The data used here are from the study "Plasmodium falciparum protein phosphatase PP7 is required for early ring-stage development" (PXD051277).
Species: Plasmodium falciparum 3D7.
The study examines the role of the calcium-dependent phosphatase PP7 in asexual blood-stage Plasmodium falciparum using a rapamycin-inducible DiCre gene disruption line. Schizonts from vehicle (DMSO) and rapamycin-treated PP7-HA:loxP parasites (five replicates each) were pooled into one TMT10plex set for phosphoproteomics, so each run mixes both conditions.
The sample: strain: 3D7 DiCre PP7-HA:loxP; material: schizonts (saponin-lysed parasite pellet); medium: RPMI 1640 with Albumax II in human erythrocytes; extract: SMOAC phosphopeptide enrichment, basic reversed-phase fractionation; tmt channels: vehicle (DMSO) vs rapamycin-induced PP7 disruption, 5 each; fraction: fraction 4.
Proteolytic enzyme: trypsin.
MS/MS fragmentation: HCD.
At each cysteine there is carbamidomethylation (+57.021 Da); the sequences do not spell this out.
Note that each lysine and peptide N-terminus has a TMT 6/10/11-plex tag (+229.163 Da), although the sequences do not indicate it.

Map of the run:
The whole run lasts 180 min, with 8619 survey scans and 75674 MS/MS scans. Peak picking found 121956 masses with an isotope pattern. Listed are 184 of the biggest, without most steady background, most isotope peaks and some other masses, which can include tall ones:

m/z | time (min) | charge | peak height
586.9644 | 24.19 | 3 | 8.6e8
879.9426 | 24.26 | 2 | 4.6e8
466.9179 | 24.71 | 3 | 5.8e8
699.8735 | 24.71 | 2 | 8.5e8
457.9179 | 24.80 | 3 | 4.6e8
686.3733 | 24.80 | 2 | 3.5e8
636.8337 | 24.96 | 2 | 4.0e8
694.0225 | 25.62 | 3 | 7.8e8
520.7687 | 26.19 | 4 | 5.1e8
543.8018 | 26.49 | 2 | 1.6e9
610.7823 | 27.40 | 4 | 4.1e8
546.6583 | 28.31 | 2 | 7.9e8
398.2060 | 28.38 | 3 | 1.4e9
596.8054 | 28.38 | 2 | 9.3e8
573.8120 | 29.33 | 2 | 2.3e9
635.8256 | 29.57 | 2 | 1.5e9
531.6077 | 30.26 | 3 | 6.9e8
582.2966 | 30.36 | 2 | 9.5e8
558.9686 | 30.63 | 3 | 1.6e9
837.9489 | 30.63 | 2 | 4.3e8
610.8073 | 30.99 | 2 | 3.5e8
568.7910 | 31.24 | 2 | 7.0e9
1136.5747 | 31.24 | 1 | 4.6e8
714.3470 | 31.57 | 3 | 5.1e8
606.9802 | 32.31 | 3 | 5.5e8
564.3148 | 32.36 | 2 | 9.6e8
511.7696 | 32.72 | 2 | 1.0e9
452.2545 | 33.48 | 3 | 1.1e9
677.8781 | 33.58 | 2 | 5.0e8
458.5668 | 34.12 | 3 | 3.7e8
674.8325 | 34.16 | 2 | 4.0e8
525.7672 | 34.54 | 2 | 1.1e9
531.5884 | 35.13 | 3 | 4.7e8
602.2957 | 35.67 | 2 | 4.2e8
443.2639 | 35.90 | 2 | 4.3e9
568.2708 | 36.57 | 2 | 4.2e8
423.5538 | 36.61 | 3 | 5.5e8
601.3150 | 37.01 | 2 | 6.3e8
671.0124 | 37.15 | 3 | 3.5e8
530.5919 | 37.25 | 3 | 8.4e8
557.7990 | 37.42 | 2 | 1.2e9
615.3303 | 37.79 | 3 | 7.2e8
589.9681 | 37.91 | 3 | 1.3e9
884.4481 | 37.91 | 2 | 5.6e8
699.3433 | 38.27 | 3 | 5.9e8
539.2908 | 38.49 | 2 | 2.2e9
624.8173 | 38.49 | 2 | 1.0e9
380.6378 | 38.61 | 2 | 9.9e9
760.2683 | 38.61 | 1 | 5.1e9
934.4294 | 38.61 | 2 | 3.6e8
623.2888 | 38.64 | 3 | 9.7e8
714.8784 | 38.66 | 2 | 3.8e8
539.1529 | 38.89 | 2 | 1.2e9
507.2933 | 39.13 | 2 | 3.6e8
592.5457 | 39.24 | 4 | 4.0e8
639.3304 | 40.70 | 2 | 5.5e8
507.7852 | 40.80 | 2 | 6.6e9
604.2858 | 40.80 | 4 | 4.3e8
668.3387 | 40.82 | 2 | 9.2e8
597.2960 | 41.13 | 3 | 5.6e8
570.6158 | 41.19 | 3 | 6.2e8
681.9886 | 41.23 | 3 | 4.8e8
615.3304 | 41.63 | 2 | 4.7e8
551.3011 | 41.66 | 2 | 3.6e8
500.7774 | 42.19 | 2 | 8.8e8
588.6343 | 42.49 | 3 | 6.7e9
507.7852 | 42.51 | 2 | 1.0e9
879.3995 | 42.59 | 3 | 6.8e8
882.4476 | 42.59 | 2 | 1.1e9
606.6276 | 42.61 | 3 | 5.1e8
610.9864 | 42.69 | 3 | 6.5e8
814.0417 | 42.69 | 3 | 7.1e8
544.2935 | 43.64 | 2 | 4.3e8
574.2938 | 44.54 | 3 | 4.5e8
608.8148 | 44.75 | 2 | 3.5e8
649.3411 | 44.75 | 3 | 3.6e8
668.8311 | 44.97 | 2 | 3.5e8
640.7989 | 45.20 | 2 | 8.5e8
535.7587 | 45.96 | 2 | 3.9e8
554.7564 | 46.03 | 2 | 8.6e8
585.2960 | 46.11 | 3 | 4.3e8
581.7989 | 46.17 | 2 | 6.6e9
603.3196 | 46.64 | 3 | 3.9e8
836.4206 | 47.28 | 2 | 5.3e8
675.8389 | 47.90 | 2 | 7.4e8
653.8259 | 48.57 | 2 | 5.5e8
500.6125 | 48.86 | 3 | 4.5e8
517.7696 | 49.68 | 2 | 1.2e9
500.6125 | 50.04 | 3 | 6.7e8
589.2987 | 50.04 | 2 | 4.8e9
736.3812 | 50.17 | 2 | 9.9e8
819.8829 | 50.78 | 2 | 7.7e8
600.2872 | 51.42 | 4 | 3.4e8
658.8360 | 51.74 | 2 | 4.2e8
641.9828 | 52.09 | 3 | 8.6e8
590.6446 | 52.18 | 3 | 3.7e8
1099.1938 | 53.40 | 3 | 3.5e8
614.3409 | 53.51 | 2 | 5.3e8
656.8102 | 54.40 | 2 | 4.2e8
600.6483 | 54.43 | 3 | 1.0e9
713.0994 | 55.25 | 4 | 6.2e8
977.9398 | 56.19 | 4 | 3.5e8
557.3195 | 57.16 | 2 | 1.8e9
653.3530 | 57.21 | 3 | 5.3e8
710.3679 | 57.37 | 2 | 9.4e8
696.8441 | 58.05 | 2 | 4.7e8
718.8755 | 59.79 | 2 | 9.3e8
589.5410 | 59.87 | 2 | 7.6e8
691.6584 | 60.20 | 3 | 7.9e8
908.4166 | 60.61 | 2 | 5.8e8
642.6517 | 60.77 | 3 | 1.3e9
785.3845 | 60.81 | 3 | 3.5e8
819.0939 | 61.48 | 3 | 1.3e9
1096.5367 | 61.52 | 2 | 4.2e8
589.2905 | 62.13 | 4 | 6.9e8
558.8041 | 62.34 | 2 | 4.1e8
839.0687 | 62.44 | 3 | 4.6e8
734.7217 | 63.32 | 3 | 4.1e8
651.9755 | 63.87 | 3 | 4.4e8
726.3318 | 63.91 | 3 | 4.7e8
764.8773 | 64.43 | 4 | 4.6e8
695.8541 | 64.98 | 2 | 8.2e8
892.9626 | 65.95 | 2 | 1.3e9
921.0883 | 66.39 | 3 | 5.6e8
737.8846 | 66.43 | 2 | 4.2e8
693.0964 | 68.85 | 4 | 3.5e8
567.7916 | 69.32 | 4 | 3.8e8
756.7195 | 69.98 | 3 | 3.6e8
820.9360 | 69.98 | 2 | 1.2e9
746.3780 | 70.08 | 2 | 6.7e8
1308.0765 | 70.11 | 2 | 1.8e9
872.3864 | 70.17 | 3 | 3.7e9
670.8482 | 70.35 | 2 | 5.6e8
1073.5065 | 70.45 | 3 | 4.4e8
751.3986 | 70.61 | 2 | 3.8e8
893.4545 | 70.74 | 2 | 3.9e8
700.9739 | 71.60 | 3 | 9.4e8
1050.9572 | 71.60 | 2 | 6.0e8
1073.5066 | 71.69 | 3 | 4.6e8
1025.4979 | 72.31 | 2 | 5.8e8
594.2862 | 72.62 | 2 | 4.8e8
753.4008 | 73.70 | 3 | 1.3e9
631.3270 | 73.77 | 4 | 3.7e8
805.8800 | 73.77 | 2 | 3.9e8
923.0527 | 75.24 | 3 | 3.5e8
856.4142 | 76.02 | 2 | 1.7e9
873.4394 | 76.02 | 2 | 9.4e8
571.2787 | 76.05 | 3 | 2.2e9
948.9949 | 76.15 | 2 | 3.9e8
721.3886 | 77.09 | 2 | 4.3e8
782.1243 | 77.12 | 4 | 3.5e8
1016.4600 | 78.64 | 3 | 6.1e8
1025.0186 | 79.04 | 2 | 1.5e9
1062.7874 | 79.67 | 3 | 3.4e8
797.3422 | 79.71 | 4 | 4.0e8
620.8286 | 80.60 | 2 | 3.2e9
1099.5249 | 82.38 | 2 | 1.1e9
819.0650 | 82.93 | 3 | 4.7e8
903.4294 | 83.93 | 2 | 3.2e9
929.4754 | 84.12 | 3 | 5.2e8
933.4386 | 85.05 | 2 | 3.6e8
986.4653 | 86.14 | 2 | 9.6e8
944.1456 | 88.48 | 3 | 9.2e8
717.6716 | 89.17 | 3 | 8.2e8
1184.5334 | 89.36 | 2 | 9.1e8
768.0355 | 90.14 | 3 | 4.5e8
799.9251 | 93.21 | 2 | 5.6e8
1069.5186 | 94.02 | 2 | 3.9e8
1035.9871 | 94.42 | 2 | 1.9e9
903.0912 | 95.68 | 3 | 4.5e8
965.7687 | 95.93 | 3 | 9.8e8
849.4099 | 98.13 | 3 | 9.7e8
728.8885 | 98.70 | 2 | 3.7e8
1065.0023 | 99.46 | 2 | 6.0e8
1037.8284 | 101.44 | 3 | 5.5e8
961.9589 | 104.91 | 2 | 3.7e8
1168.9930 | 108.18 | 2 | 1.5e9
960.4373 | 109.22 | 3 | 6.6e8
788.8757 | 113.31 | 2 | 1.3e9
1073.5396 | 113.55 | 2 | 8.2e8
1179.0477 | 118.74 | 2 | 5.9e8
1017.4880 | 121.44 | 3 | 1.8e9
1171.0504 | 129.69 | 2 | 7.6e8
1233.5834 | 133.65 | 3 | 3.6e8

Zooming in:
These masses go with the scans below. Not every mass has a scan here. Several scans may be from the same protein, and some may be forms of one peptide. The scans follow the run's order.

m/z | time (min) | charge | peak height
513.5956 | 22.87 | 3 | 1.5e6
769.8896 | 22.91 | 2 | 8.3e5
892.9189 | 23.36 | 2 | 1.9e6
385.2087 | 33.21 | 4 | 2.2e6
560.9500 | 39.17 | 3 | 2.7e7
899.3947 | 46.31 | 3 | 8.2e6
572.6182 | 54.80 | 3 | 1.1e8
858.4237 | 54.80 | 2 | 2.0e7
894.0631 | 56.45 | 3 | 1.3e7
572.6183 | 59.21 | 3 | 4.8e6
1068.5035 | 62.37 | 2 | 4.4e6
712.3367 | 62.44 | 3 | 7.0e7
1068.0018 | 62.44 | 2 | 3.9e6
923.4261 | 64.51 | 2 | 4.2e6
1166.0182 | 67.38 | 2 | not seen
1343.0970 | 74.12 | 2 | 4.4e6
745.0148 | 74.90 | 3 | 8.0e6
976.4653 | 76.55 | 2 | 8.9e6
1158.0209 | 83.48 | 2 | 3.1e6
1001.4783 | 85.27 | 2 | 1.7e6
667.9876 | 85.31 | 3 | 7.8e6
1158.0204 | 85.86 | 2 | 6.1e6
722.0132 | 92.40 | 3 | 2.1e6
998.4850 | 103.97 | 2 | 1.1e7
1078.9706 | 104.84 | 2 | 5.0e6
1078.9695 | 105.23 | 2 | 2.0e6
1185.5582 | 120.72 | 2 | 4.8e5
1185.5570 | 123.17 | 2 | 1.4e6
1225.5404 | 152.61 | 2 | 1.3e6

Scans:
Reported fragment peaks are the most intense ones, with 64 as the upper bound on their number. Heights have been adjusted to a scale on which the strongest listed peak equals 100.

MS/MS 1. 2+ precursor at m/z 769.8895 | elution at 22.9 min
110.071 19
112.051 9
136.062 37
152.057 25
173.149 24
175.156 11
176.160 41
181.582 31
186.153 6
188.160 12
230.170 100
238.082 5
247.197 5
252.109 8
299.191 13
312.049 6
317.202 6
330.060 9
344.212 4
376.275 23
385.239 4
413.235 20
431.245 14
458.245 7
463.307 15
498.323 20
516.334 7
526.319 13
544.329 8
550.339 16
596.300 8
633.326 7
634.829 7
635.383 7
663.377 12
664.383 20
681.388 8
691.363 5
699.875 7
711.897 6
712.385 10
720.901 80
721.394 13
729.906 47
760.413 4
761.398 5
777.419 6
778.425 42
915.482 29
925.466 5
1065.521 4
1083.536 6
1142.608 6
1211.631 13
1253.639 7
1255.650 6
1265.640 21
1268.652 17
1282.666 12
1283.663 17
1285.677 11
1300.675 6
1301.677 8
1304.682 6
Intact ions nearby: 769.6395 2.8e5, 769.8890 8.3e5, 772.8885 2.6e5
Marked peaks: 110.07 (immonium H) | 230.17 (intact tag) | 376.28 (y1) | 413.24 (b2-H3PO4) | 458.25 (y6++) | 463.31 (y2) | 526.32 (b3-H3PO4) | 550.34 (y3) | 596.30 (a3) | 663.38 (b4-H3PO4) | 664.38 (y4) | 720.90 (precursor-H3PO4++) | 760.41 (y5-H2O) | 761.40 (y5-NH3) | 777.42 (b5-H3PO4) | 778.43 (y5) | 915.48 (y6) | 1065.52 (b8-H3PO4) | 1142.61 (y8)
Best match: S(ph)NIHNNSSK [0.99]
Source protein: Phosphatase (PF3D7_0208400, O96171)

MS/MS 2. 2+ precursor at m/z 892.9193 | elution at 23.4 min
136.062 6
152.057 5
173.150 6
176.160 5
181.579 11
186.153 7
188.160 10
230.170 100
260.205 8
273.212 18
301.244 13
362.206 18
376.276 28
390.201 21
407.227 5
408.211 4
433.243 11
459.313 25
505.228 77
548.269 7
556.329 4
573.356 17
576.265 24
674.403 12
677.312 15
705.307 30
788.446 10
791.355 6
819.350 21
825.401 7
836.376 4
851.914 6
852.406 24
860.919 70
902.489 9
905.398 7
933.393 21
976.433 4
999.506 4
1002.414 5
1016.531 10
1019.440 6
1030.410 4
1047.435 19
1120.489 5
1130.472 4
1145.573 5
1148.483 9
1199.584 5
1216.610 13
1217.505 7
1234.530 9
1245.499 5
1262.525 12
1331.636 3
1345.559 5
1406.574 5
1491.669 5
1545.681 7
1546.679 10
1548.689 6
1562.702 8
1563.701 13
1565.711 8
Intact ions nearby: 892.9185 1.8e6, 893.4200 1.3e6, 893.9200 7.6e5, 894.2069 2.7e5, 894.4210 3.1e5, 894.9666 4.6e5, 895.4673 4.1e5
Marked peaks: 230.17 (intact tag) | 362.21 (a1) | 376.28 (y1) | 390.20 (b1) | 459.31 (y2-CH4SO) | 505.23 (b2) | 548.27 (a3) | 573.36 (y3-CH4SO) | 576.27 (b3) | 674.40 (y4-CH4SO) | 677.31 (a4) | 705.31 (b4) | 788.45 (y5-CH4SO) | 791.36 (a5) | 819.35 (b5) | 860.92 (precursor-CH4SO++) | 902.49 (y6-CH4SO) | 905.40 (a6) | 933.39 (b6) | 1016.53 (y7-CH4SO) | 1019.44 (a7) | 1030.41 (b7-NH3) | 1047.44 (b7) | 1120.49 (a8) | 1130.47 (b8-H2O) | 1145.57 (y8-CH4SO) | 1148.48 (b8) | 1216.61 (y9-CH4SO) | 1234.53 (a9) | 1245.50 (b9-NH3) | 1262.53 (b9) | 1331.64 (y10-CH4SO) | 1345.56 (b10-CH4SO)
Best match: CDAENNNTNM(ox)K [0.99]
Source protein: Uncharacterized protein (PF3D7_0606000, C6KSQ8)

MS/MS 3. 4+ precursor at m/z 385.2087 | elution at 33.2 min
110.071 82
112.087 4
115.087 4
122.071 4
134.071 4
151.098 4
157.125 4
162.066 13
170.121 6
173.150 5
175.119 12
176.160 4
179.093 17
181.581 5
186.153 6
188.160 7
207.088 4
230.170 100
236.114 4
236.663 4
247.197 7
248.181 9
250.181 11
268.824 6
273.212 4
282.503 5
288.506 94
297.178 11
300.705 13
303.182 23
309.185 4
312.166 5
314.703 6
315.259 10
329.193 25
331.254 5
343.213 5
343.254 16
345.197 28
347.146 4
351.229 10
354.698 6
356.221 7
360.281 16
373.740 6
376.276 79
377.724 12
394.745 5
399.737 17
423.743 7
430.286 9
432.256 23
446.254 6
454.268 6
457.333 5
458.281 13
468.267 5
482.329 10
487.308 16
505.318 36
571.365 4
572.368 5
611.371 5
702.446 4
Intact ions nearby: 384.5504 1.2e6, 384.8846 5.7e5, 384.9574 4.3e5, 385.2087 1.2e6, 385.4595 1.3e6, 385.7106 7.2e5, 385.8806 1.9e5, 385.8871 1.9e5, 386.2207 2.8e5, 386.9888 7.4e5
Marked peaks: 110.07 (immonium H) | 112.09 (immonium R-NH3) | 230.17 (intact tag) | 250.18 (b2++) | 314.70 (b3++) | 315.26 (a1) | 343.25 (b1) | 356.22 (b4-H3PO4++) | 376.28 (y1) | 399.74 (b5-H3PO4++) | 468.27 (b6-H3PO4++) | 482.33 (b2-NH3) | 487.31 (y2-H2O) | 505.32 (y2) | 611.37 (b3-NH3)
Best match: IRET(ph)SHEK [0.80]; IRETS(ph)HEK [0.15]
These differ only in where the modification sits.
Source protein: Uncharacterized protein (PF3D7_1006700, Q8IJX4)

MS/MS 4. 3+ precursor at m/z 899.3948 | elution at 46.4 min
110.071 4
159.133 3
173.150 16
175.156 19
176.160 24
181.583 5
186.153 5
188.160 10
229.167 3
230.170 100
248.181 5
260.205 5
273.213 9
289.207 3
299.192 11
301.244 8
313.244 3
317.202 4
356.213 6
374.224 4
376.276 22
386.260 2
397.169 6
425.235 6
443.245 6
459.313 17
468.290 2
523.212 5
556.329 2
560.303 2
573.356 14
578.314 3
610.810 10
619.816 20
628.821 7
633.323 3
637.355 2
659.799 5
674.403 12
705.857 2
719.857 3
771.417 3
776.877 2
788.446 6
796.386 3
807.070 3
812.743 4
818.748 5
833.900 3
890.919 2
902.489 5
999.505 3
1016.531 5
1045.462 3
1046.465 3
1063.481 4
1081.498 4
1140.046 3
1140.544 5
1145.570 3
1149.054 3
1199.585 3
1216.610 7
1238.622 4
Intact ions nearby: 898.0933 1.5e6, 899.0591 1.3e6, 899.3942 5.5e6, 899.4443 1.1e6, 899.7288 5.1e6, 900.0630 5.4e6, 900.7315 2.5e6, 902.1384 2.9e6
Marked peaks: 230.17 (intact tag) | 356.21 (b2-H3PO4) | 376.28 (y1) | 397.17 (b1) | 443.25 (b3-H3PO4) | 459.31 (y2-CH4SO) | 523.21 (b3-H2O) | 573.36 (y3-CH4SO) | 619.82 (b7-H3PO4++) | 637.36 (y3) | 659.80 (b7-H2O++) | 719.86 (b9-H3PO4++) | 776.88 (b10-H3PO4++) | 833.90 (b11-H3PO4++) | 890.92 (b12-H3PO4++) | 1046.47 (y6) | 1238.62 (b7-H3PO4)
Best match: S(ph)GSYKCDAENNNT(ph)NM(ox)K [0.55]; SGS(ph)YKCDAENNNT(ph)NM(ox)K [0.40]
These differ only in where the modification sits.
Source protein: Uncharacterized protein (PF3D7_0606000, C6KSQ8)

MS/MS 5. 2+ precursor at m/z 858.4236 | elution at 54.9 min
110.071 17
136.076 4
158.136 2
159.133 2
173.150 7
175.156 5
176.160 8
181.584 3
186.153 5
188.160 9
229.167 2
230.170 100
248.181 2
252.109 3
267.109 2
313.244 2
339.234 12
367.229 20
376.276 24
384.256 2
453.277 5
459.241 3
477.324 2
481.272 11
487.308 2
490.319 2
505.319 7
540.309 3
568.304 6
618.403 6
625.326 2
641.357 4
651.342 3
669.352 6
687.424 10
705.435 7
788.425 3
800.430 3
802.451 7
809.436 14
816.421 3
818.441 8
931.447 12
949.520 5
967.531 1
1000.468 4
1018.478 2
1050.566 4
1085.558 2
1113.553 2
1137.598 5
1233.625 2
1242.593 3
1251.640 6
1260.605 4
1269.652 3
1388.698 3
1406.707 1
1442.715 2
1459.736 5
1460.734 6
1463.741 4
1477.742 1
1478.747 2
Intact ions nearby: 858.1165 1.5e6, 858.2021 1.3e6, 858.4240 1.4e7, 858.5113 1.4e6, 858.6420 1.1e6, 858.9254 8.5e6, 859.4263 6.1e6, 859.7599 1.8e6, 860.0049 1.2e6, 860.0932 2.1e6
Marked peaks: 110.07 (immonium H) | 230.17 (intact tag) | 339.23 (a1) | 367.23 (b1) | 376.28 (y1) | 453.28 (a2) | 481.27 (b2) | 487.31 (y2-H2O) | 505.32 (y2) | 540.31 (a3) | 568.30 (b3) | 618.40 (y3) | 641.36 (a4) | 651.34 (b4-H2O) | 669.35 (b4) | 687.42 (y4-H3PO4) | 788.43 (a5) | 802.45 (y5-H3PO4) | 809.44 (precursor-H3PO4++) | 816.42 (b5) | 931.45 (b6) | 949.52 (y6-H3PO4) | 1000.47 (b7-H3PO4) | 1050.57 (y7-H3PO4) | 1113.55 (b8-H3PO4) | 1137.60 (y8-H3PO4) | 1242.59 (b9-H3PO4) | 1251.64 (y9-H3PO4)
Best match: HNSTFDS(ph)LEK [0.99]
Source protein: Uncharacterized protein (PF3D7_0606000, C6KSQ8)

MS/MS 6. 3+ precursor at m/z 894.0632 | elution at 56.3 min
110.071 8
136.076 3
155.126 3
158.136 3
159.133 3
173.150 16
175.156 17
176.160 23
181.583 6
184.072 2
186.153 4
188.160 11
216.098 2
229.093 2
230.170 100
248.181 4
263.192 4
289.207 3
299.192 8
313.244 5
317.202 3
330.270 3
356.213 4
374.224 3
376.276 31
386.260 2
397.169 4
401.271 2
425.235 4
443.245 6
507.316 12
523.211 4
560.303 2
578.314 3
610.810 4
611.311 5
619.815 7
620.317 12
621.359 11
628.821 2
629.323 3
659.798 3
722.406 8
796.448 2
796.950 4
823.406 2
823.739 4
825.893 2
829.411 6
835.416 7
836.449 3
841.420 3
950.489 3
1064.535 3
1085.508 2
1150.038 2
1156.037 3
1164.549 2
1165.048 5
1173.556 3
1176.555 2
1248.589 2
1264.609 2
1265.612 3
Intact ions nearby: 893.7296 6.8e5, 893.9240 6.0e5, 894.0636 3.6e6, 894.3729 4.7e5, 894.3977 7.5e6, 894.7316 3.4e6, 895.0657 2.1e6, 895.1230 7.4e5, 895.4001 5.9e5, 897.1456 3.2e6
Marked peaks: 136.08 (immonium Y) | 230.17 (intact tag) | 289.21 (a1) | 317.20 (b1) | 356.21 (b2-H2O) | 374.22 (b2) | 376.28 (y1) | 443.25 (b3-H3PO4) | 507.32 (y2) | 523.21 (b3-H2O) | 621.36 (y3) | 659.80 (b7-H3PO4++) | 722.41 (y4) | 836.45 (y5) | 950.49 (y6) | 1064.54 (y7) | 1176.56 (y8-NH3) | 1264.61 (y9) | 1265.61 (y9 isotope)
Best match: SGS(ph)Y(ph)KCDAENNNTNMK [0.40]; S(ph)GSY(ph)KCDAENNNTNMK [0.35]; S(ph)GS(ph)YKCDAENNNTNMK [0.25]
These differ only in where the modification sits.
Source protein: Uncharacterized protein (PF3D7_0606000, C6KSQ8)

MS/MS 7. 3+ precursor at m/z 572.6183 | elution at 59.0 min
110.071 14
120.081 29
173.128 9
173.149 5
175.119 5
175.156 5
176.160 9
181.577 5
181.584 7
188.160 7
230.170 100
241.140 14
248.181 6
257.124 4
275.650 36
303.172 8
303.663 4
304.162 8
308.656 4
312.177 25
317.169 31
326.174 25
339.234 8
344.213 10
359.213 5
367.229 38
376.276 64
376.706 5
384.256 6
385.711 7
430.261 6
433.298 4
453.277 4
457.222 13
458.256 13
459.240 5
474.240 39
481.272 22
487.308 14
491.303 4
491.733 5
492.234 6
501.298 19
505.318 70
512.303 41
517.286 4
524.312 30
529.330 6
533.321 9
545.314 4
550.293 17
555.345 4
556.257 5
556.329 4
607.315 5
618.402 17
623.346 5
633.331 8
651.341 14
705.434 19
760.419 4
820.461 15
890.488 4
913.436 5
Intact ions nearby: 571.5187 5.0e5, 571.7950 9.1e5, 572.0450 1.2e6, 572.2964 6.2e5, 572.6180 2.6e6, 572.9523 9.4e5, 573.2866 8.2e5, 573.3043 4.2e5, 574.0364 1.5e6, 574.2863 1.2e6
The same neutral mass as scan 5, at another charge, but 4 min later. A modification may sit on another residue here, which would move the fragments between the two sites. The peaks in common include that scan's b1, b2, y1, y2 and y3.
Marked peaks: 110.07 (immonium H) | 120.08 (immonium F) | 230.17 (intact tag) | 241.14 (b2++) | 275.65 (b3-H3PO4++) | 326.17 (b4-H3PO4++) | 339.23 (a1) | 344.21 (y4-H2O++) | 367.23 (b1) | 376.28 (y1) | 453.28 (a2) | 457.22 (b6-H3PO4++) | 481.27 (b2) | 487.31 (y2-H2O) | 505.32 (y2) | 550.29 (b3-H3PO4) | 618.40 (y3) | 651.34 (b4-H3PO4) | 705.43 (y4) | 820.46 (y5) | 913.44 (b6-H3PO4)
Best match: HNS(ph)TFDSLEK [0.95]
Source protein: Uncharacterized protein (PF3D7_0606000, C6KSQ8)

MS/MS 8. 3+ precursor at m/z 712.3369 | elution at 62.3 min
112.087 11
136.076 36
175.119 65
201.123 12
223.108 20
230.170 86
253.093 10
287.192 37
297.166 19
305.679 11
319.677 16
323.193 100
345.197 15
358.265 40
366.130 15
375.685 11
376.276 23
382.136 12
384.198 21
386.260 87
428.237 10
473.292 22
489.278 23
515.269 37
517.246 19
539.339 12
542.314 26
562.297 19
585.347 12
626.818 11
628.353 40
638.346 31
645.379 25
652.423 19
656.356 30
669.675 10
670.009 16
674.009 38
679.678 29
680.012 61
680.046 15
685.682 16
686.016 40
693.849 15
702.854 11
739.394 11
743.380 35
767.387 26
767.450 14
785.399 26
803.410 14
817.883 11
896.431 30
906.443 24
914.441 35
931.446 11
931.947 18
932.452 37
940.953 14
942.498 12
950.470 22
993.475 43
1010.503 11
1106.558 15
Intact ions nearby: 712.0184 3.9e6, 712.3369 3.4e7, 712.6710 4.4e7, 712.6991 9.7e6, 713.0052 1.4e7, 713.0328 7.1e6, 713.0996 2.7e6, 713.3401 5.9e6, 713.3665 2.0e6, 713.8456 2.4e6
Marked peaks: 112.09 (immonium R-NH3) | 136.08 (immonium Y) | 175.12 (y1) | 201.12 (internal LS) | 230.17 (intact tag) | 287.19 (b1) | 323.19 (y5++) | 358.27 (a2) | 366.13 (internal SYD) | 386.26 (b2) | 428.24 (y3-NH3) | 473.29 (b3) | 515.27 (y4-NH3) | 542.31 (b4-H3PO4) | 562.30 (y9++) | 626.82 (y10++) | 628.35 (y5-NH3) | 645.38 (y5) | 656.36 (b5-H3PO4) | 679.68 (precursor-H3PO4+++) | 680.01 (precursor-H3PO4+++ isotope) | 743.38 (y6-NH3) | 785.40 (b6-H3PO4) | 906.44 (y7-NH3) | 914.44 (b7-H3PO4) | 993.48 (y8-NH3) | 1010.50 (y8) | 1106.56 (y9-NH3)
Best match: GVSS(ph)NEELSYDLSNRR [0.95]
Source protein: Uncharacterized protein (PF3D7_0606000, C6KSQ8)

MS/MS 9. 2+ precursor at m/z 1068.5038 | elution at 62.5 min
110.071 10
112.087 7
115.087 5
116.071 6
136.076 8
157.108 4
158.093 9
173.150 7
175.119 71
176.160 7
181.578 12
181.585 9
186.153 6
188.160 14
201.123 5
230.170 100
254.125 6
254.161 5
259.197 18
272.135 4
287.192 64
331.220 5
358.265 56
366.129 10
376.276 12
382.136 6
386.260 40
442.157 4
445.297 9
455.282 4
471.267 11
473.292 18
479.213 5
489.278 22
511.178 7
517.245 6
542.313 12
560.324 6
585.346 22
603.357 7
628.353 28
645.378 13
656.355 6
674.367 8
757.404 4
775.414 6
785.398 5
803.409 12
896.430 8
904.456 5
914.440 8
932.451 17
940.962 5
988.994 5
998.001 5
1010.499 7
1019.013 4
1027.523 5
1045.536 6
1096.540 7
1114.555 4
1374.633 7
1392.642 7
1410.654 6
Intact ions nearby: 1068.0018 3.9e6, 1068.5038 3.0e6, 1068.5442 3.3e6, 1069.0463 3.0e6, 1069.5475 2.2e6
Marked peaks: 112.09 (immonium R-NH3) | 136.08 (immonium Y) | 157.11 (y1-H2O) | 158.09 (y1-NH3) | 175.12 (y1) | 201.12 (internal LS) | 230.17 (intact tag) | 259.20 (a1) | 287.19 (b1) | 331.22 (y2) | 358.27 (a2) | 386.26 (b2) | 445.30 (a3) | 455.28 (b3-H2O) | 471.27 (internal LSNR) | 473.29 (b3) | 479.21 (internal YDLS) | 542.31 (b4-H2O) | 560.32 (b4) | 628.35 (y5-NH3) | 645.38 (y5) | 656.36 (b5-H2O) | 674.37 (b5) | 775.41 (a6) | 785.40 (b6-H2O) | 803.41 (b6) | 904.46 (a7) | 914.44 (b7-H2O) | 932.45 (b7) | 1019.01 (precursor-H3PO4++) | 1027.52 (b8-H2O) | 1045.54 (b8) | 1114.56 (b9-H3PO4) | 1392.64 (b11-H3PO4)
Best match: GVSSNEELS(ph)YDLSNRR isolated at M+1 [0.98]
Source protein: Uncharacterized protein (PF3D7_0606000, C6KSQ8)

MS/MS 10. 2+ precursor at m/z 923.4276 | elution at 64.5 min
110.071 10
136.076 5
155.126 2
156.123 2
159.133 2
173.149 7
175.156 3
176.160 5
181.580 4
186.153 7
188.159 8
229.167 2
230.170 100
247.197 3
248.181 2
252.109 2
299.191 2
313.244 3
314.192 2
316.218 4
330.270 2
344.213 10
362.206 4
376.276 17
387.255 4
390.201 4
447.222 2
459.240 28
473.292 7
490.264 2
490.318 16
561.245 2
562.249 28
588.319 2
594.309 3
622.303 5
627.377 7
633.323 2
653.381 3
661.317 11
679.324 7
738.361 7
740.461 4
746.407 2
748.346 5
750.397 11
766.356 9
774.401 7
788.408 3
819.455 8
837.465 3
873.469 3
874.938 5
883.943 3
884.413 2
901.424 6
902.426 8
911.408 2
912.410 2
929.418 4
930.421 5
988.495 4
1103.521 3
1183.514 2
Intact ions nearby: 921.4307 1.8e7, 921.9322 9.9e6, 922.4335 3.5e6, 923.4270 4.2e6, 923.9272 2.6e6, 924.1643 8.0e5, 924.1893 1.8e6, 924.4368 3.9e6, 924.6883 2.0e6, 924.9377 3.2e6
Marked peaks: 136.08 (immonium Y) | 230.17 (intact tag) | 316.22 (a1) | 344.21 (b1) | 376.28 (y1) | 459.24 (b2) | 473.29 (y2-NH3) | 490.32 (y2) | 594.31 (a3) | 622.30 (b3) | 653.38 (y3) | 661.32 (b4-H2O) | 679.32 (b4) | 738.36 (a5) | 748.35 (b5-H2O) | 766.36 (b5) | 819.46 (y5-H3PO4) | 901.42 (a6) | 911.41 (b6-H2O) | 929.42 (b6)
Best match: NDYGSYPS(ph)YNK [0.90]; NDYGS(ph)YPSYNK [0.05]
These differ only in where the modification sits.
Source protein: Phosphatase (PF3D7_0208400, O96171)

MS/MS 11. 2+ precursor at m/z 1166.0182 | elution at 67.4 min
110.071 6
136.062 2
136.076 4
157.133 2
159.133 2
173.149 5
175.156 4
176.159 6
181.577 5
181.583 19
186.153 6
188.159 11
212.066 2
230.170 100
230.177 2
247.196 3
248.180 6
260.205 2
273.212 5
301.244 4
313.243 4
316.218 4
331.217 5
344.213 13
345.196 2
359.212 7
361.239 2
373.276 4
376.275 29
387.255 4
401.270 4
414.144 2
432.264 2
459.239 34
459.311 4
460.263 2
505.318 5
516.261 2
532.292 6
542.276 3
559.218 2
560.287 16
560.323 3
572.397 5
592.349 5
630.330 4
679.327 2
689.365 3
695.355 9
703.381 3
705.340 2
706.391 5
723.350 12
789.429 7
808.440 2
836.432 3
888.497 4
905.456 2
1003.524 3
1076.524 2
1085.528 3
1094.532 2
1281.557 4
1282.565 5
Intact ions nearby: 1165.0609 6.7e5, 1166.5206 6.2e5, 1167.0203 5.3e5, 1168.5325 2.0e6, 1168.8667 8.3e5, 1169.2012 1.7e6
Marked peaks: 136.08 (immonium Y) | 230.17 (intact tag) | 316.22 (a1) | 344.21 (b1) | 376.28 (y1) | 459.24 (b2) | 505.32 (y2) | 532.29 (a3) | 542.28 (b3-H2O) | 560.29 (b3) | 592.35 (y3) | 689.37 (y4-NH3) | 695.36 (a4) | 705.34 (b4-H2O) | 706.39 (y4) | 723.35 (b4) | 789.43 (y5-CH4SO) | 808.44 (a5) | 836.43 (b5) | 888.50 (y6-CH4SO) | 905.46 (b6-H3PO4) | 1003.52 (y7-CH4SO) | 1281.56 (b9-H3PO4) | 1282.57 (b9-H3PO4 isotope)
Best match: NDTYIS(ph)CTDVM(ox)NSEK [0.70]; NDTYISCT(ph)DVM(ox)NSEK [0.25]
These differ only in where the modification sits.
Source protein: Uncharacterized protein (PF3D7_0606000, C6KSQ8)

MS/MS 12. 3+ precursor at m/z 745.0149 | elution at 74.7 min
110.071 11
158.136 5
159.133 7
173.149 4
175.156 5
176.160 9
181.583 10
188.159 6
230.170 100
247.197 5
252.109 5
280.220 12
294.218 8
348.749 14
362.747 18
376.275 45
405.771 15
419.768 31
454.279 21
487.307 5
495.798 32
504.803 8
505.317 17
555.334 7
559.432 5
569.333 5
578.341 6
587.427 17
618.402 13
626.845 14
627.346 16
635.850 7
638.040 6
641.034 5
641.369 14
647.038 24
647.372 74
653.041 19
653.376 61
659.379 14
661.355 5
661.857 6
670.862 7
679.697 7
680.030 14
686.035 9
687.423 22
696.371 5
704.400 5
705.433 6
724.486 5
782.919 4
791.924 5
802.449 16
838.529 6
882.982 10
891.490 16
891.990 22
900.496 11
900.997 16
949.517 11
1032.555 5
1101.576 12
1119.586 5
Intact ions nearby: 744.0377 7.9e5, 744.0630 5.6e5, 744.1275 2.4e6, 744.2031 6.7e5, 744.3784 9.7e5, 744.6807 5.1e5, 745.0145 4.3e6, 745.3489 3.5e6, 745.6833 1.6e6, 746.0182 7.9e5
Relative to scan 7, the neutral mass is about 517.19 Da heavier. The peaks in common include that scan's y1, y2 and y3.
Marked peaks: 110.07 (immonium H) | 230.17 (intact tag) | 294.22 (b1++) | 362.75 (b2++) | 376.28 (y1) | 419.77 (b3++) | 454.28 (b4-H3PO4++) | 487.31 (y2-H2O) | 505.32 (y2) | 559.43 (a1) | 587.43 (b1) | 618.40 (y3) | 687.42 (y4-H3PO4) | 724.49 (b2) | 802.45 (y5-H3PO4) | 838.53 (b3) | 949.52 (y6-H3PO4)
Best match: KHNS(ph)T(ph)FDS(ph)LEK [0.99]
Source protein: Uncharacterized protein (PF3D7_0606000, C6KSQ8)

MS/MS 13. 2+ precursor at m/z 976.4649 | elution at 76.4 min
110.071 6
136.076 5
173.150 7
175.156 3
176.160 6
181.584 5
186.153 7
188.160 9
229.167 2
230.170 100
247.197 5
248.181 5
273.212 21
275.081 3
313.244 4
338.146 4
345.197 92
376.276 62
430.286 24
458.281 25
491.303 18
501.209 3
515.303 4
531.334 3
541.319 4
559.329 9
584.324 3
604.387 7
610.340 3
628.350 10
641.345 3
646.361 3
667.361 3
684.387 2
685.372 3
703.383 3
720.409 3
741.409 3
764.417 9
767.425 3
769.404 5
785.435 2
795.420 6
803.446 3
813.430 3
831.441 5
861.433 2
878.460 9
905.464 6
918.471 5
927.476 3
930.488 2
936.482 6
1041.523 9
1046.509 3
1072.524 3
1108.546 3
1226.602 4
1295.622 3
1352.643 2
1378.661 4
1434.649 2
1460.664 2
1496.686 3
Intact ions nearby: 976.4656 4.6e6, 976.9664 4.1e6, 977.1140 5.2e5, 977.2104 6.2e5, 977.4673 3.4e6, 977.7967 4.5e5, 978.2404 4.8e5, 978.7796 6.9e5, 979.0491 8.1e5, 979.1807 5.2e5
Marked peaks: 136.08 (immonium Y) | 230.17 (intact tag) | 275.08 (internal NC) | 345.20 (b1) | 376.28 (y1) | 430.29 (a2) | 458.28 (b2) | 491.30 (y2) | 531.33 (a3) | 541.32 (b3-H2O) | 559.33 (b3) | 604.39 (y3) | 628.35 (b4-H3PO4) | 685.37 (b5-H3PO4) | 764.42 (y4) | 813.43 (b6-H3PO4) | 861.43 (y5-NH3) | 878.46 (y5) | 927.48 (precursor-H3PO4++) | 1041.52 (y6) | 1226.60 (y8) | 1295.62 (y9-H3PO4)
Best match: DITS(ph)GQYNCIDK [0.85]; DITSGQY(ph)NCIDK [0.10]
These differ only in where the modification sits.
Source protein: Phosphatase (PF3D7_0208400, O96171)

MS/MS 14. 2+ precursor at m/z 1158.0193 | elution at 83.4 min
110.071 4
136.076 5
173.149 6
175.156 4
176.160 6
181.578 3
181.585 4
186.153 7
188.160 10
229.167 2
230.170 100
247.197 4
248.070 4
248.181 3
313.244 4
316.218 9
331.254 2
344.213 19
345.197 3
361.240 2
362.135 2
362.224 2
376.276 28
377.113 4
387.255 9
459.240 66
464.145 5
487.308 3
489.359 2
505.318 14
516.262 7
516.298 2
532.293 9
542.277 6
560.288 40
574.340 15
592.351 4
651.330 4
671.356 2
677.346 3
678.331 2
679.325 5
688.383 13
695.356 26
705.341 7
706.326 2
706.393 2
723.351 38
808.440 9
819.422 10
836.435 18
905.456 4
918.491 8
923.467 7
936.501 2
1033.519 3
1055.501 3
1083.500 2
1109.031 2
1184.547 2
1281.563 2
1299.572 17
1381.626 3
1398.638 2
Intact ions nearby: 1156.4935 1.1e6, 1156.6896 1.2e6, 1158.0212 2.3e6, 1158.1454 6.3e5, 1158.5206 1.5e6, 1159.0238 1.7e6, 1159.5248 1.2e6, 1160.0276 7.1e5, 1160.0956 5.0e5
Marked peaks: 136.08 (immonium Y) | 230.17 (intact tag) | 248.07 (internal SC) | 316.22 (a1) | 344.21 (b1) | 376.28 (y1) | 377.11 (internal CTD) | 459.24 (b2) | 464.15 (internal SCTD) | 487.31 (y2-H2O) | 505.32 (y2) | 532.29 (a3) | 542.28 (b3-H2O) | 560.29 (b3) | 574.34 (y3-H3PO4) | 688.38 (y4-H3PO4) | 695.36 (a4) | 705.34 (b4-H2O) | 706.33 (b4-NH3) | 723.35 (b4) | 808.44 (a5) | 836.44 (b5) | 905.46 (b6-H2O) | 918.49 (y6-H3PO4) | 923.47 (b6) | 1033.52 (y7-H3PO4) | 1055.50 (a7) | 1083.50 (b7) | 1109.03 (precursor-H3PO4++) | 1184.55 (b8) | 1281.56 (b9-H2O) | 1299.57 (b9) | 1381.63 (b10-NH3) | 1398.64 (b10)
Best match: NDTYISCTDVMNS(ph)EK [0.99]
Source protein: Uncharacterized protein (PF3D7_0606000, C6KSQ8)

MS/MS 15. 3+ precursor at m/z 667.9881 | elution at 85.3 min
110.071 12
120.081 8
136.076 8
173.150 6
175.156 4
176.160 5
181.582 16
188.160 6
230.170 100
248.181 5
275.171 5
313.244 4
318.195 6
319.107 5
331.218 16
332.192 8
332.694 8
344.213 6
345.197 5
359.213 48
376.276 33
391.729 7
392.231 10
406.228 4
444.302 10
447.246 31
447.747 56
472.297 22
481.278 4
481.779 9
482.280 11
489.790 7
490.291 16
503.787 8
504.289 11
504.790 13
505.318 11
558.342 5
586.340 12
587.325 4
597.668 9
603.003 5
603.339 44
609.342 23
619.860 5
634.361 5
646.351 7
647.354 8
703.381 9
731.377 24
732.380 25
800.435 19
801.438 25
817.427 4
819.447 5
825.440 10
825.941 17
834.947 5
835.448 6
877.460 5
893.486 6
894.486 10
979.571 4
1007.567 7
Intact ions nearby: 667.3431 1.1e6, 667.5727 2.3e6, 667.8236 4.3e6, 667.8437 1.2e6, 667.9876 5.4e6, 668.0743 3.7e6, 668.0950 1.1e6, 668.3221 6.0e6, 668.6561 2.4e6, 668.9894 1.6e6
Marked peaks: 120.08 (immonium F) | 136.08 (immonium Y) | 230.17 (intact tag) | 275.17 (b2++) | 332.19 (b3++) | 376.28 (y1) | 447.25 (b5-H3PO4++) | 503.79 (b6-H3PO4++) | 505.32 (y2) | 634.36 (y3) | 646.35 (b3-NH3) | 703.38 (y4-H3PO4) | 800.44 (y5-H3PO4) | 893.49 (b5-H3PO4)
Best match: YRNFT(ph)LPS(ph)EEK [0.98]
Source protein: Uncharacterized protein (PF3D7_0606000, C6KSQ8)

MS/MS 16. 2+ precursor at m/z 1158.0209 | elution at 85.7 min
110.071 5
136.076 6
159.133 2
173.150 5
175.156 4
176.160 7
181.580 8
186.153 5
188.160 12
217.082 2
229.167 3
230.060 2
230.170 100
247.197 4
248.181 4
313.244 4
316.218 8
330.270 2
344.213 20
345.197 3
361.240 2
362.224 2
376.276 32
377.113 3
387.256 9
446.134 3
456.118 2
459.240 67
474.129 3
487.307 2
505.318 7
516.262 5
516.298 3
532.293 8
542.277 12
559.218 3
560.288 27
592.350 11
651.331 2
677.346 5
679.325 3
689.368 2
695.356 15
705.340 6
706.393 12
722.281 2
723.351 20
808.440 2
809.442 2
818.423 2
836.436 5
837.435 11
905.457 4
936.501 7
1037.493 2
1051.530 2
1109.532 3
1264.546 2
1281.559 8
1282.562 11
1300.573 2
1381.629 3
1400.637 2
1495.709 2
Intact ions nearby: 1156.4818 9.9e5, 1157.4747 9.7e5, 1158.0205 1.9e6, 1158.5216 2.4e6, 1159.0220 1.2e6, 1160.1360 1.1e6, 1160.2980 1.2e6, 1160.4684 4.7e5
Same precursor as scan 14, but 2 min later. A modification may sit on another residue here, which would move the fragments between the two sites. Recurring here: scan 14's b1, b2, b3, b4, b5, y1 and y2.
Marked peaks: 136.08 (immonium Y) | 217.08 (internal DT) | 230.17 (intact tag) | 316.22 (a1) | 344.21 (b1) | 376.28 (y1) | 377.11 (internal CTD) | 459.24 (b2) | 487.31 (y2-H2O) | 505.32 (y2) | 532.29 (a3) | 542.28 (b3-H2O) | 560.29 (b3) | 592.35 (y3) | 689.37 (y4-NH3) | 695.36 (a4) | 705.34 (b4-H2O) | 706.39 (y4) | 723.35 (b4) | 808.44 (a5) | 809.44 (a5 isotope) | 818.42 (b5-H2O) | 836.44 (b5) | 837.44 (y5) | 905.46 (b6-H3PO4) | 936.50 (y6) | 1051.53 (y7) | 1281.56 (b9-H3PO4) | 1282.56 (b9-H3PO4 isotope) | 1381.63 (y10-H3PO4)
Best match: NDTYIS(ph)CTDVMNSEK [0.75]; NDTYISCT(ph)DVMNSEK [0.20]
These differ only in where the modification sits.
Source protein: Uncharacterized protein (PF3D7_0606000, C6KSQ8)

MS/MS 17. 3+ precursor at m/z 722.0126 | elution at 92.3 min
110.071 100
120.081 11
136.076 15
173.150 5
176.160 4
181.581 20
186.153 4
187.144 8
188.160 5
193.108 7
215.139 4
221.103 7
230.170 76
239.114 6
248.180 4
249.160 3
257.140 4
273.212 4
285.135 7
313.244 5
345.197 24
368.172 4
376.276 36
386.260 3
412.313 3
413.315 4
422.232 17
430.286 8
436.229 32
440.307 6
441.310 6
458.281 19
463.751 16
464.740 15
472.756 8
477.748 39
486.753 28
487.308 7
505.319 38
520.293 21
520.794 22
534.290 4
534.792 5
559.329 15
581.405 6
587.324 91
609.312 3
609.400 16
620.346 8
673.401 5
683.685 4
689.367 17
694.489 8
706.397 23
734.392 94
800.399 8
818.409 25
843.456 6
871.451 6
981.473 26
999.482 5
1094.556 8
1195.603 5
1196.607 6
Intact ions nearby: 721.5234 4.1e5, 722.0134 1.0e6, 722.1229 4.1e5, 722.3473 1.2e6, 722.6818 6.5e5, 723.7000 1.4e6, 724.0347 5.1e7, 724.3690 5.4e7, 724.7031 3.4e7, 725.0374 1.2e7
Marked peaks: 110.07 (immonium H) | 120.08 (immonium F) | 136.08 (immonium Y) | 187.14 (internal TL-CO) | 215.14 (internal TL) | 221.10 (internal HT-H2O) | 230.17 (intact tag) | 239.11 (internal HT) | 257.14 (internal FH-CO) | 285.14 (internal FH) | 345.20 (b1) | 376.28 (y1) | 430.29 (a2) | 436.23 (b5++) | 458.28 (b2) | 477.75 (b6-H2O++) | 486.75 (b6++) | 487.31 (y2-H2O) | 505.32 (y2) | 534.29 (b7-H2O++) | 534.79 (b7-H2O++ isotope) | 559.33 (a3) | 587.32 (b3) | 620.35 (y3) | 706.40 (a4) | 734.39 (b4) | 818.41 (y5-H3PO4) | 843.46 (a5) | 871.45 (b5) | 981.47 (y6-H3PO4) | 1094.56 (y7-H3PO4) | 1195.60 (y8-H3PO4) | 1196.61 (y8-H3PO4 isotope)
Best match: DIEFHTLYES(ph)DEK [0.90]; DIEFHT(ph)LYESDEK [0.05]
These differ only in where the modification sits.
Source protein: Uncharacterized protein (PF3D7_1421800, Q8ILN3)

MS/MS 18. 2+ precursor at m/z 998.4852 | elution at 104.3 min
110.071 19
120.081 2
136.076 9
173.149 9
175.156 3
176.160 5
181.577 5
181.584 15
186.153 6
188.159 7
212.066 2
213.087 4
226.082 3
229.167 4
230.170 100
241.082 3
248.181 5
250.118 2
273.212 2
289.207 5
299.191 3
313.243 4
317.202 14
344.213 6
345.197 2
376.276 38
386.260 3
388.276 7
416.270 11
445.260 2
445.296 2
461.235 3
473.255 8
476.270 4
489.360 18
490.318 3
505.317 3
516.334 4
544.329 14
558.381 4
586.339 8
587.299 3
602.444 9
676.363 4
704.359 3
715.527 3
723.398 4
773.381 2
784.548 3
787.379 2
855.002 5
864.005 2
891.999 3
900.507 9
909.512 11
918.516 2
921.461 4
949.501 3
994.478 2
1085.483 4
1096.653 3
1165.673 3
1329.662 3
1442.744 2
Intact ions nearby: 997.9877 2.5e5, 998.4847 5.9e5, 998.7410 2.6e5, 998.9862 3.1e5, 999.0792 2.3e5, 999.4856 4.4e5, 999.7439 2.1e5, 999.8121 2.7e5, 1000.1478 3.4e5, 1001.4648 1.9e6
Marked peaks: 230.17 (intact tag) | 289.21 (a1) | 317.20 (b1) | 376.28 (y1) | 388.28 (a2) | 416.27 (b2) | 489.36 (y2) | 516.33 (a3) | 544.33 (b3) | 602.44 (y3) | 676.36 (a4) | 704.36 (b4) | 715.53 (y4) | 773.38 (b5-H3PO4) | 784.55 (y5-H3PO4) | 949.50 (precursor-H3PO4++)
Best match: SVQCS(ph)NES(ph)IILK [0.99]
Source protein: Phosphatase (PF3D7_0208400, O96171)

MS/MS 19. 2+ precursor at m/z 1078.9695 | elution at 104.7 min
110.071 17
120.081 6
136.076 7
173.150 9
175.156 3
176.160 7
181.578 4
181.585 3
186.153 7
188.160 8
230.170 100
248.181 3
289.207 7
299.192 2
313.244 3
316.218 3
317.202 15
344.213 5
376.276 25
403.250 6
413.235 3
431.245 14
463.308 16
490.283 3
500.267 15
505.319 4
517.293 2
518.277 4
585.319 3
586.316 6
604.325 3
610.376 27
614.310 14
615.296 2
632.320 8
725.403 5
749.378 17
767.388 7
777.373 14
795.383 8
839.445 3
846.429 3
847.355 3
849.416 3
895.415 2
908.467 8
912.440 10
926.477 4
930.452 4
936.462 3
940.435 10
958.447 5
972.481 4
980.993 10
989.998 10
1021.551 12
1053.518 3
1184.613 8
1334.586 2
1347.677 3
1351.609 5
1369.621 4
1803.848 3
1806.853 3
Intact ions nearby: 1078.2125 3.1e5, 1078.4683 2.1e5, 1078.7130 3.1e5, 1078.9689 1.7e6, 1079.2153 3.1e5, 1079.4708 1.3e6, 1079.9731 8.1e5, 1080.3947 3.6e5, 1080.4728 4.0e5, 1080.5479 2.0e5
Marked peaks: 120.08 (immonium F) | 136.08 (immonium Y) | 230.17 (intact tag) | 289.21 (a1) | 317.20 (b1) | 376.28 (y1) | 403.25 (a2) | 413.24 (b2-H2O) | 431.25 (b2) | 463.31 (y2) | 500.27 (b3-H3PO4) | 610.38 (y3) | 614.31 (b4-H3PO4) | 725.40 (y4) | 777.37 (b5-H3PO4) | 839.45 (y5) | 908.47 (y6-H3PO4) | 940.44 (b6-H3PO4) | 1021.55 (y7-H3PO4) | 1053.52 (b7-H3PO4) | 1184.61 (y8-H3PO4) | 1347.68 (y9-H3PO4)
Best match: SNS(ph)NYYIS(ph)NDFSK [0.99]
Source protein: Uncharacterized protein (PF3D7_0606000, C6KSQ8)

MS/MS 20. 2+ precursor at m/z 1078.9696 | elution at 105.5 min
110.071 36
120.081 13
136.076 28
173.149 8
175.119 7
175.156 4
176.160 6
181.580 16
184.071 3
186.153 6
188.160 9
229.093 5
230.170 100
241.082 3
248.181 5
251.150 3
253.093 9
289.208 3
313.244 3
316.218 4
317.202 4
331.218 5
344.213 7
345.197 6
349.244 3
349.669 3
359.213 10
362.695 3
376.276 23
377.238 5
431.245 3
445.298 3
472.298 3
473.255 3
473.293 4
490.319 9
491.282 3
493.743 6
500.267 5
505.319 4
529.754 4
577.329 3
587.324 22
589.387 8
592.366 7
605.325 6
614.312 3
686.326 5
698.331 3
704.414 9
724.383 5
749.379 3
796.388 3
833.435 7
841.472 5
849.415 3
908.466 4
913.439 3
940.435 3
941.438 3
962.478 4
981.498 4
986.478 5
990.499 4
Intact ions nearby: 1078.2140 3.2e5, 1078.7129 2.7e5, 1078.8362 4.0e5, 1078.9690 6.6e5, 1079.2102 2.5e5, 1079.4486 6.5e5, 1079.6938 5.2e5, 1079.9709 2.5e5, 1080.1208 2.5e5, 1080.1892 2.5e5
The same precursor as scan 19. A modification may sit on another residue here, which would move the fragments between the two sites. The peaks in common include scan 19's b1, b2 and y1.
Marked peaks: 120.08 (immonium F) | 136.08 (immonium Y) | 230.17 (intact tag) | 289.21 (a1) | 317.20 (b1) | 376.28 (y1) | 431.25 (b2) | 445.30 (y2-H3PO4) | 500.27 (b3-H3PO4) | 592.37 (y3-H3PO4) | 614.31 (b4-H3PO4) | 908.47 (y6-H3PO4) | 940.44 (b6-H3PO4) | 941.44 (b6-H3PO4 isotope)
Best match: SNS(ph)NYYISNDFS(ph)K [0.90]
Source protein: Uncharacterized protein (PF3D7_0606000, C6KSQ8)

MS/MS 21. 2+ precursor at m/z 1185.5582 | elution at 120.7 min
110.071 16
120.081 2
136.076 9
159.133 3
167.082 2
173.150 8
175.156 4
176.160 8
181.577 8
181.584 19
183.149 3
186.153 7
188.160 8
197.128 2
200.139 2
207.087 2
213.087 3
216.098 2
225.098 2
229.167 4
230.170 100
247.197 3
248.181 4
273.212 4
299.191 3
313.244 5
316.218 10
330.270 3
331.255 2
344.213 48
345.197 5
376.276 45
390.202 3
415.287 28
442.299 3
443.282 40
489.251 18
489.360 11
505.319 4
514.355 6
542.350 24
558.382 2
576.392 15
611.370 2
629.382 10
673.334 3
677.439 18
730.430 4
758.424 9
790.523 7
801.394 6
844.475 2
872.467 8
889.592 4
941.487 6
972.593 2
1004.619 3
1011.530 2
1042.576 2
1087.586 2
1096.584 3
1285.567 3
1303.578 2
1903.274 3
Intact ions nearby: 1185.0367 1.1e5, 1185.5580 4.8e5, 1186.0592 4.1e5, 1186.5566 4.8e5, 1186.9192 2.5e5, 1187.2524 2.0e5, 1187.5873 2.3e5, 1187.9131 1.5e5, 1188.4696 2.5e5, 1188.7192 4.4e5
Marked peaks: 230.17 (intact tag) | 316.22 (a1) | 344.21 (b1) | 376.28 (y1) | 415.29 (a2) | 443.28 (b2) | 489.36 (y2) | 514.36 (a3) | 542.35 (b3) | 558.38 (y3-H2O) | 576.39 (y3) | 611.37 (b4-H2O) | 629.38 (b4) | 677.44 (y4) | 730.43 (a5) | 758.42 (b5) | 790.52 (y5) | 844.48 (a6) | 872.47 (b6) | 889.59 (y6) | 941.49 (b7-H3PO4) | 1004.62 (y7)
Best match: NVVSENS(ph)CS(ph)DVITSLK [0.99]
Source protein: Phosphatase (PF3D7_0208400, O96171)

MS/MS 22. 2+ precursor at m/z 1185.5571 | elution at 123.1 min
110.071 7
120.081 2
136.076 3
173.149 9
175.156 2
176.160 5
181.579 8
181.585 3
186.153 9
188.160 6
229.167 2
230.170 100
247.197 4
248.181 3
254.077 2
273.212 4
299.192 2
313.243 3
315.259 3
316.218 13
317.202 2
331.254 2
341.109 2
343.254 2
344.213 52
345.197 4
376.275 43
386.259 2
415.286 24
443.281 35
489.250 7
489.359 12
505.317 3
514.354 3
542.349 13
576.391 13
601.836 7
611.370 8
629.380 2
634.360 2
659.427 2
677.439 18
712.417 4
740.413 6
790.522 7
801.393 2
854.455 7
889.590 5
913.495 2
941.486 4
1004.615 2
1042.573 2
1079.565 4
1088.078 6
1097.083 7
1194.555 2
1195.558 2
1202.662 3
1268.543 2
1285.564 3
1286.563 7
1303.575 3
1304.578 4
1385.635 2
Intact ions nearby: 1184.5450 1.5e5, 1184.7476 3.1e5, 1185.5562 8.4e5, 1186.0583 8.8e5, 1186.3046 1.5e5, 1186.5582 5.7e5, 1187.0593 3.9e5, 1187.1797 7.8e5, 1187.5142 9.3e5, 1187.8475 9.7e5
Same precursor as scan 21, but 2 min later. A modification may sit on another residue here, which would move the fragments between the two sites. The peaks in common include that scan's b3, y1, y2, y3, y4, y5, y6 and y7.
Marked peaks: 230.17 (intact tag) | 316.22 (a1) | 344.21 (b1) | 376.28 (y1) | 415.29 (a2) | 443.28 (b2) | 489.36 (y2) | 514.35 (a3) | 542.35 (b3) | 576.39 (y3) | 611.37 (b4-H3PO4) | 659.43 (y4-H2O) | 677.44 (y4) | 740.41 (b5-H3PO4) | 790.52 (y5) | 854.46 (b6-H3PO4) | 889.59 (y6) | 941.49 (b7-H3PO4) | 1004.62 (y7)
Best match: NVVS(ph)ENSCS(ph)DVITSLK [0.70]; NVVSENS(ph)CS(ph)DVITSLK [0.25]; NVVS(ph)ENS(ph)CSDVITSLK [0.05]
These differ only in where the modification sits.
Source protein: Phosphatase (PF3D7_0208400, O96171)

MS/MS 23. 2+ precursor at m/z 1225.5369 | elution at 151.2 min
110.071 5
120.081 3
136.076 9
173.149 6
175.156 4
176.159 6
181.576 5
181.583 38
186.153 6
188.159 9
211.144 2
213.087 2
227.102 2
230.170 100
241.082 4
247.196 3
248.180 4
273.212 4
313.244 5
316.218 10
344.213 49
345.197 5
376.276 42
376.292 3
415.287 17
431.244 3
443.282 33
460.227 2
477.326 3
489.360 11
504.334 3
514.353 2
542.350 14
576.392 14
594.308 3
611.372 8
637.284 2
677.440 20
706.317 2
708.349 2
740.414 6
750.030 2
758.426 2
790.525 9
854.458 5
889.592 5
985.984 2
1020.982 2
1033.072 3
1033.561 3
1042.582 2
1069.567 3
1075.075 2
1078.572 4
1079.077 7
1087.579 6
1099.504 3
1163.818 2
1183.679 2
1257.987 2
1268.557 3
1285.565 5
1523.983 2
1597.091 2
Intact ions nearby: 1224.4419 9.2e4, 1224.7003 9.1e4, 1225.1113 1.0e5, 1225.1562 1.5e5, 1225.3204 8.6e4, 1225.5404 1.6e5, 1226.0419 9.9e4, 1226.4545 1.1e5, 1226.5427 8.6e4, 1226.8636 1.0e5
Against scan 21, the neutral mass is about 79.96 Da heavier. Shared peaks include scan 21's b2, b3, y1, y2, y3, y4, y5 and y6.
Marked peaks: 230.17 (intact tag) | 316.22 (a1) | 344.21 (b1) | 376.28 (y1) | 415.29 (a2) | 443.28 (b2) | 489.36 (y2) | 514.35 (a3) | 542.35 (b3) | 576.39 (y3) | 611.37 (b4-H3PO4) | 677.44 (y4) | 740.41 (b5-H3PO4) | 790.53 (y5) | 854.46 (b6-H3PO4) | 889.59 (y6)
Best match: NVVS(ph)ENS(ph)CS(ph)DVITSLK [0.85]
Source protein: Phosphatase (PF3D7_0208400, O96171)

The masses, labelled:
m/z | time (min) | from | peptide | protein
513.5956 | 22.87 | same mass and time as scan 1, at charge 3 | S(ph)NIHNNSSK | Phosphatase (O96171)
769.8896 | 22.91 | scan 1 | S(ph)NIHNNSSK | Phosphatase (O96171)
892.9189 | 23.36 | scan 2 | CDAENNNTNM(ox)K | Uncharacterized protein (C6KSQ8)
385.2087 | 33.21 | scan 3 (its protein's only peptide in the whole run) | IRET(ph)SHEK (site uncertain) | Uncharacterized protein (Q8IJX4) (rests on one peptide)
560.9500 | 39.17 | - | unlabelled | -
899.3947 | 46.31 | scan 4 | S(ph)GSYKCDAENNNT(ph)NM(ox)K (site uncertain) | Uncharacterized protein (C6KSQ8)
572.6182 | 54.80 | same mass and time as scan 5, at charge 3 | HNSTFDS(ph)LEK | Uncharacterized protein (C6KSQ8)
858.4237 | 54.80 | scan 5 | HNSTFDS(ph)LEK | Uncharacterized protein (C6KSQ8)
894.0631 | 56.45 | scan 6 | SGS(ph)Y(ph)KCDAENNNTNMK (site uncertain) | Uncharacterized protein (C6KSQ8)
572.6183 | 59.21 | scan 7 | HNS(ph)TFDSLEK | Uncharacterized protein (C6KSQ8)
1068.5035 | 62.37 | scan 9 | GVSSNEELS(ph)YDLSNRR isolated at M+1 | Uncharacterized protein (C6KSQ8)
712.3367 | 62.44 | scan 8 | GVSS(ph)NEELSYDLSNRR | Uncharacterized protein (C6KSQ8)
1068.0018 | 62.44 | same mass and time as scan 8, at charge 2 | GVSS(ph)NEELSYDLSNRR | Uncharacterized protein (C6KSQ8)
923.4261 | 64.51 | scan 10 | NDYGSYPS(ph)YNK (site uncertain) | Phosphatase (O96171)
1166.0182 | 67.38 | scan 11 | NDTYIS(ph)CTDVM(ox)NSEK (site uncertain) | Uncharacterized protein (C6KSQ8)
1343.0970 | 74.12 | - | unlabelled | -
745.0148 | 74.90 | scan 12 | KHNS(ph)T(ph)FDS(ph)LEK | Uncharacterized protein (C6KSQ8)
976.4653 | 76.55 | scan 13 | DITS(ph)GQYNCIDK (site uncertain) | Phosphatase (O96171)
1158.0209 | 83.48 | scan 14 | NDTYISCTDVMNS(ph)EK | Uncharacterized protein (C6KSQ8)
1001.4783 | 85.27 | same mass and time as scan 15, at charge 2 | YRNFT(ph)LPS(ph)EEK | Uncharacterized protein (C6KSQ8)
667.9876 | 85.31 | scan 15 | YRNFT(ph)LPS(ph)EEK | Uncharacterized protein (C6KSQ8)
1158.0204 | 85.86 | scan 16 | NDTYIS(ph)CTDVMNSEK (site uncertain) | Uncharacterized protein (C6KSQ8)
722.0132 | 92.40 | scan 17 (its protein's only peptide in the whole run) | DIEFHTLYES(ph)DEK (site uncertain) | Uncharacterized protein (Q8ILN3) (rests on one peptide)
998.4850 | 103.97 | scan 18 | SVQCS(ph)NES(ph)IILK | Phosphatase (O96171)
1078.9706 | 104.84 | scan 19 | SNS(ph)NYYIS(ph)NDFSK | Uncharacterized protein (C6KSQ8)
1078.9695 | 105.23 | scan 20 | SNS(ph)NYYISNDFS(ph)K | Uncharacterized protein (C6KSQ8)
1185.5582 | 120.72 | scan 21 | NVVSENS(ph)CS(ph)DVITSLK | Phosphatase (O96171)
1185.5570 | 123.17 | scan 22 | NVVS(ph)ENSCS(ph)DVITSLK (site uncertain) | Phosphatase (O96171)
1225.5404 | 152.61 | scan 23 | NVVS(ph)ENS(ph)CS(ph)DVITSLK | Phosphatase (O96171)

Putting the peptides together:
- Scans 1, 10, 13, 18, 21, 22 and 23: 5 peptides of Phosphatase (PF3D7_0208400, O96171). These scans cover residues 554-565, 677-687, 706-717, 1758-1766 and 1951-1966 of its 2010 residues.
- Scans 2, 4, 5, 6, 7, 8, 9, 11, 12, 14, 15, 16, 19 and 20: 8 peptides of Uncharacterized protein (PF3D7_0606000, C6KSQ8). These scans cover residues 54-69, 148-162, 186-201, 287-299, 354-364 and 373-383 of its 1063 residues.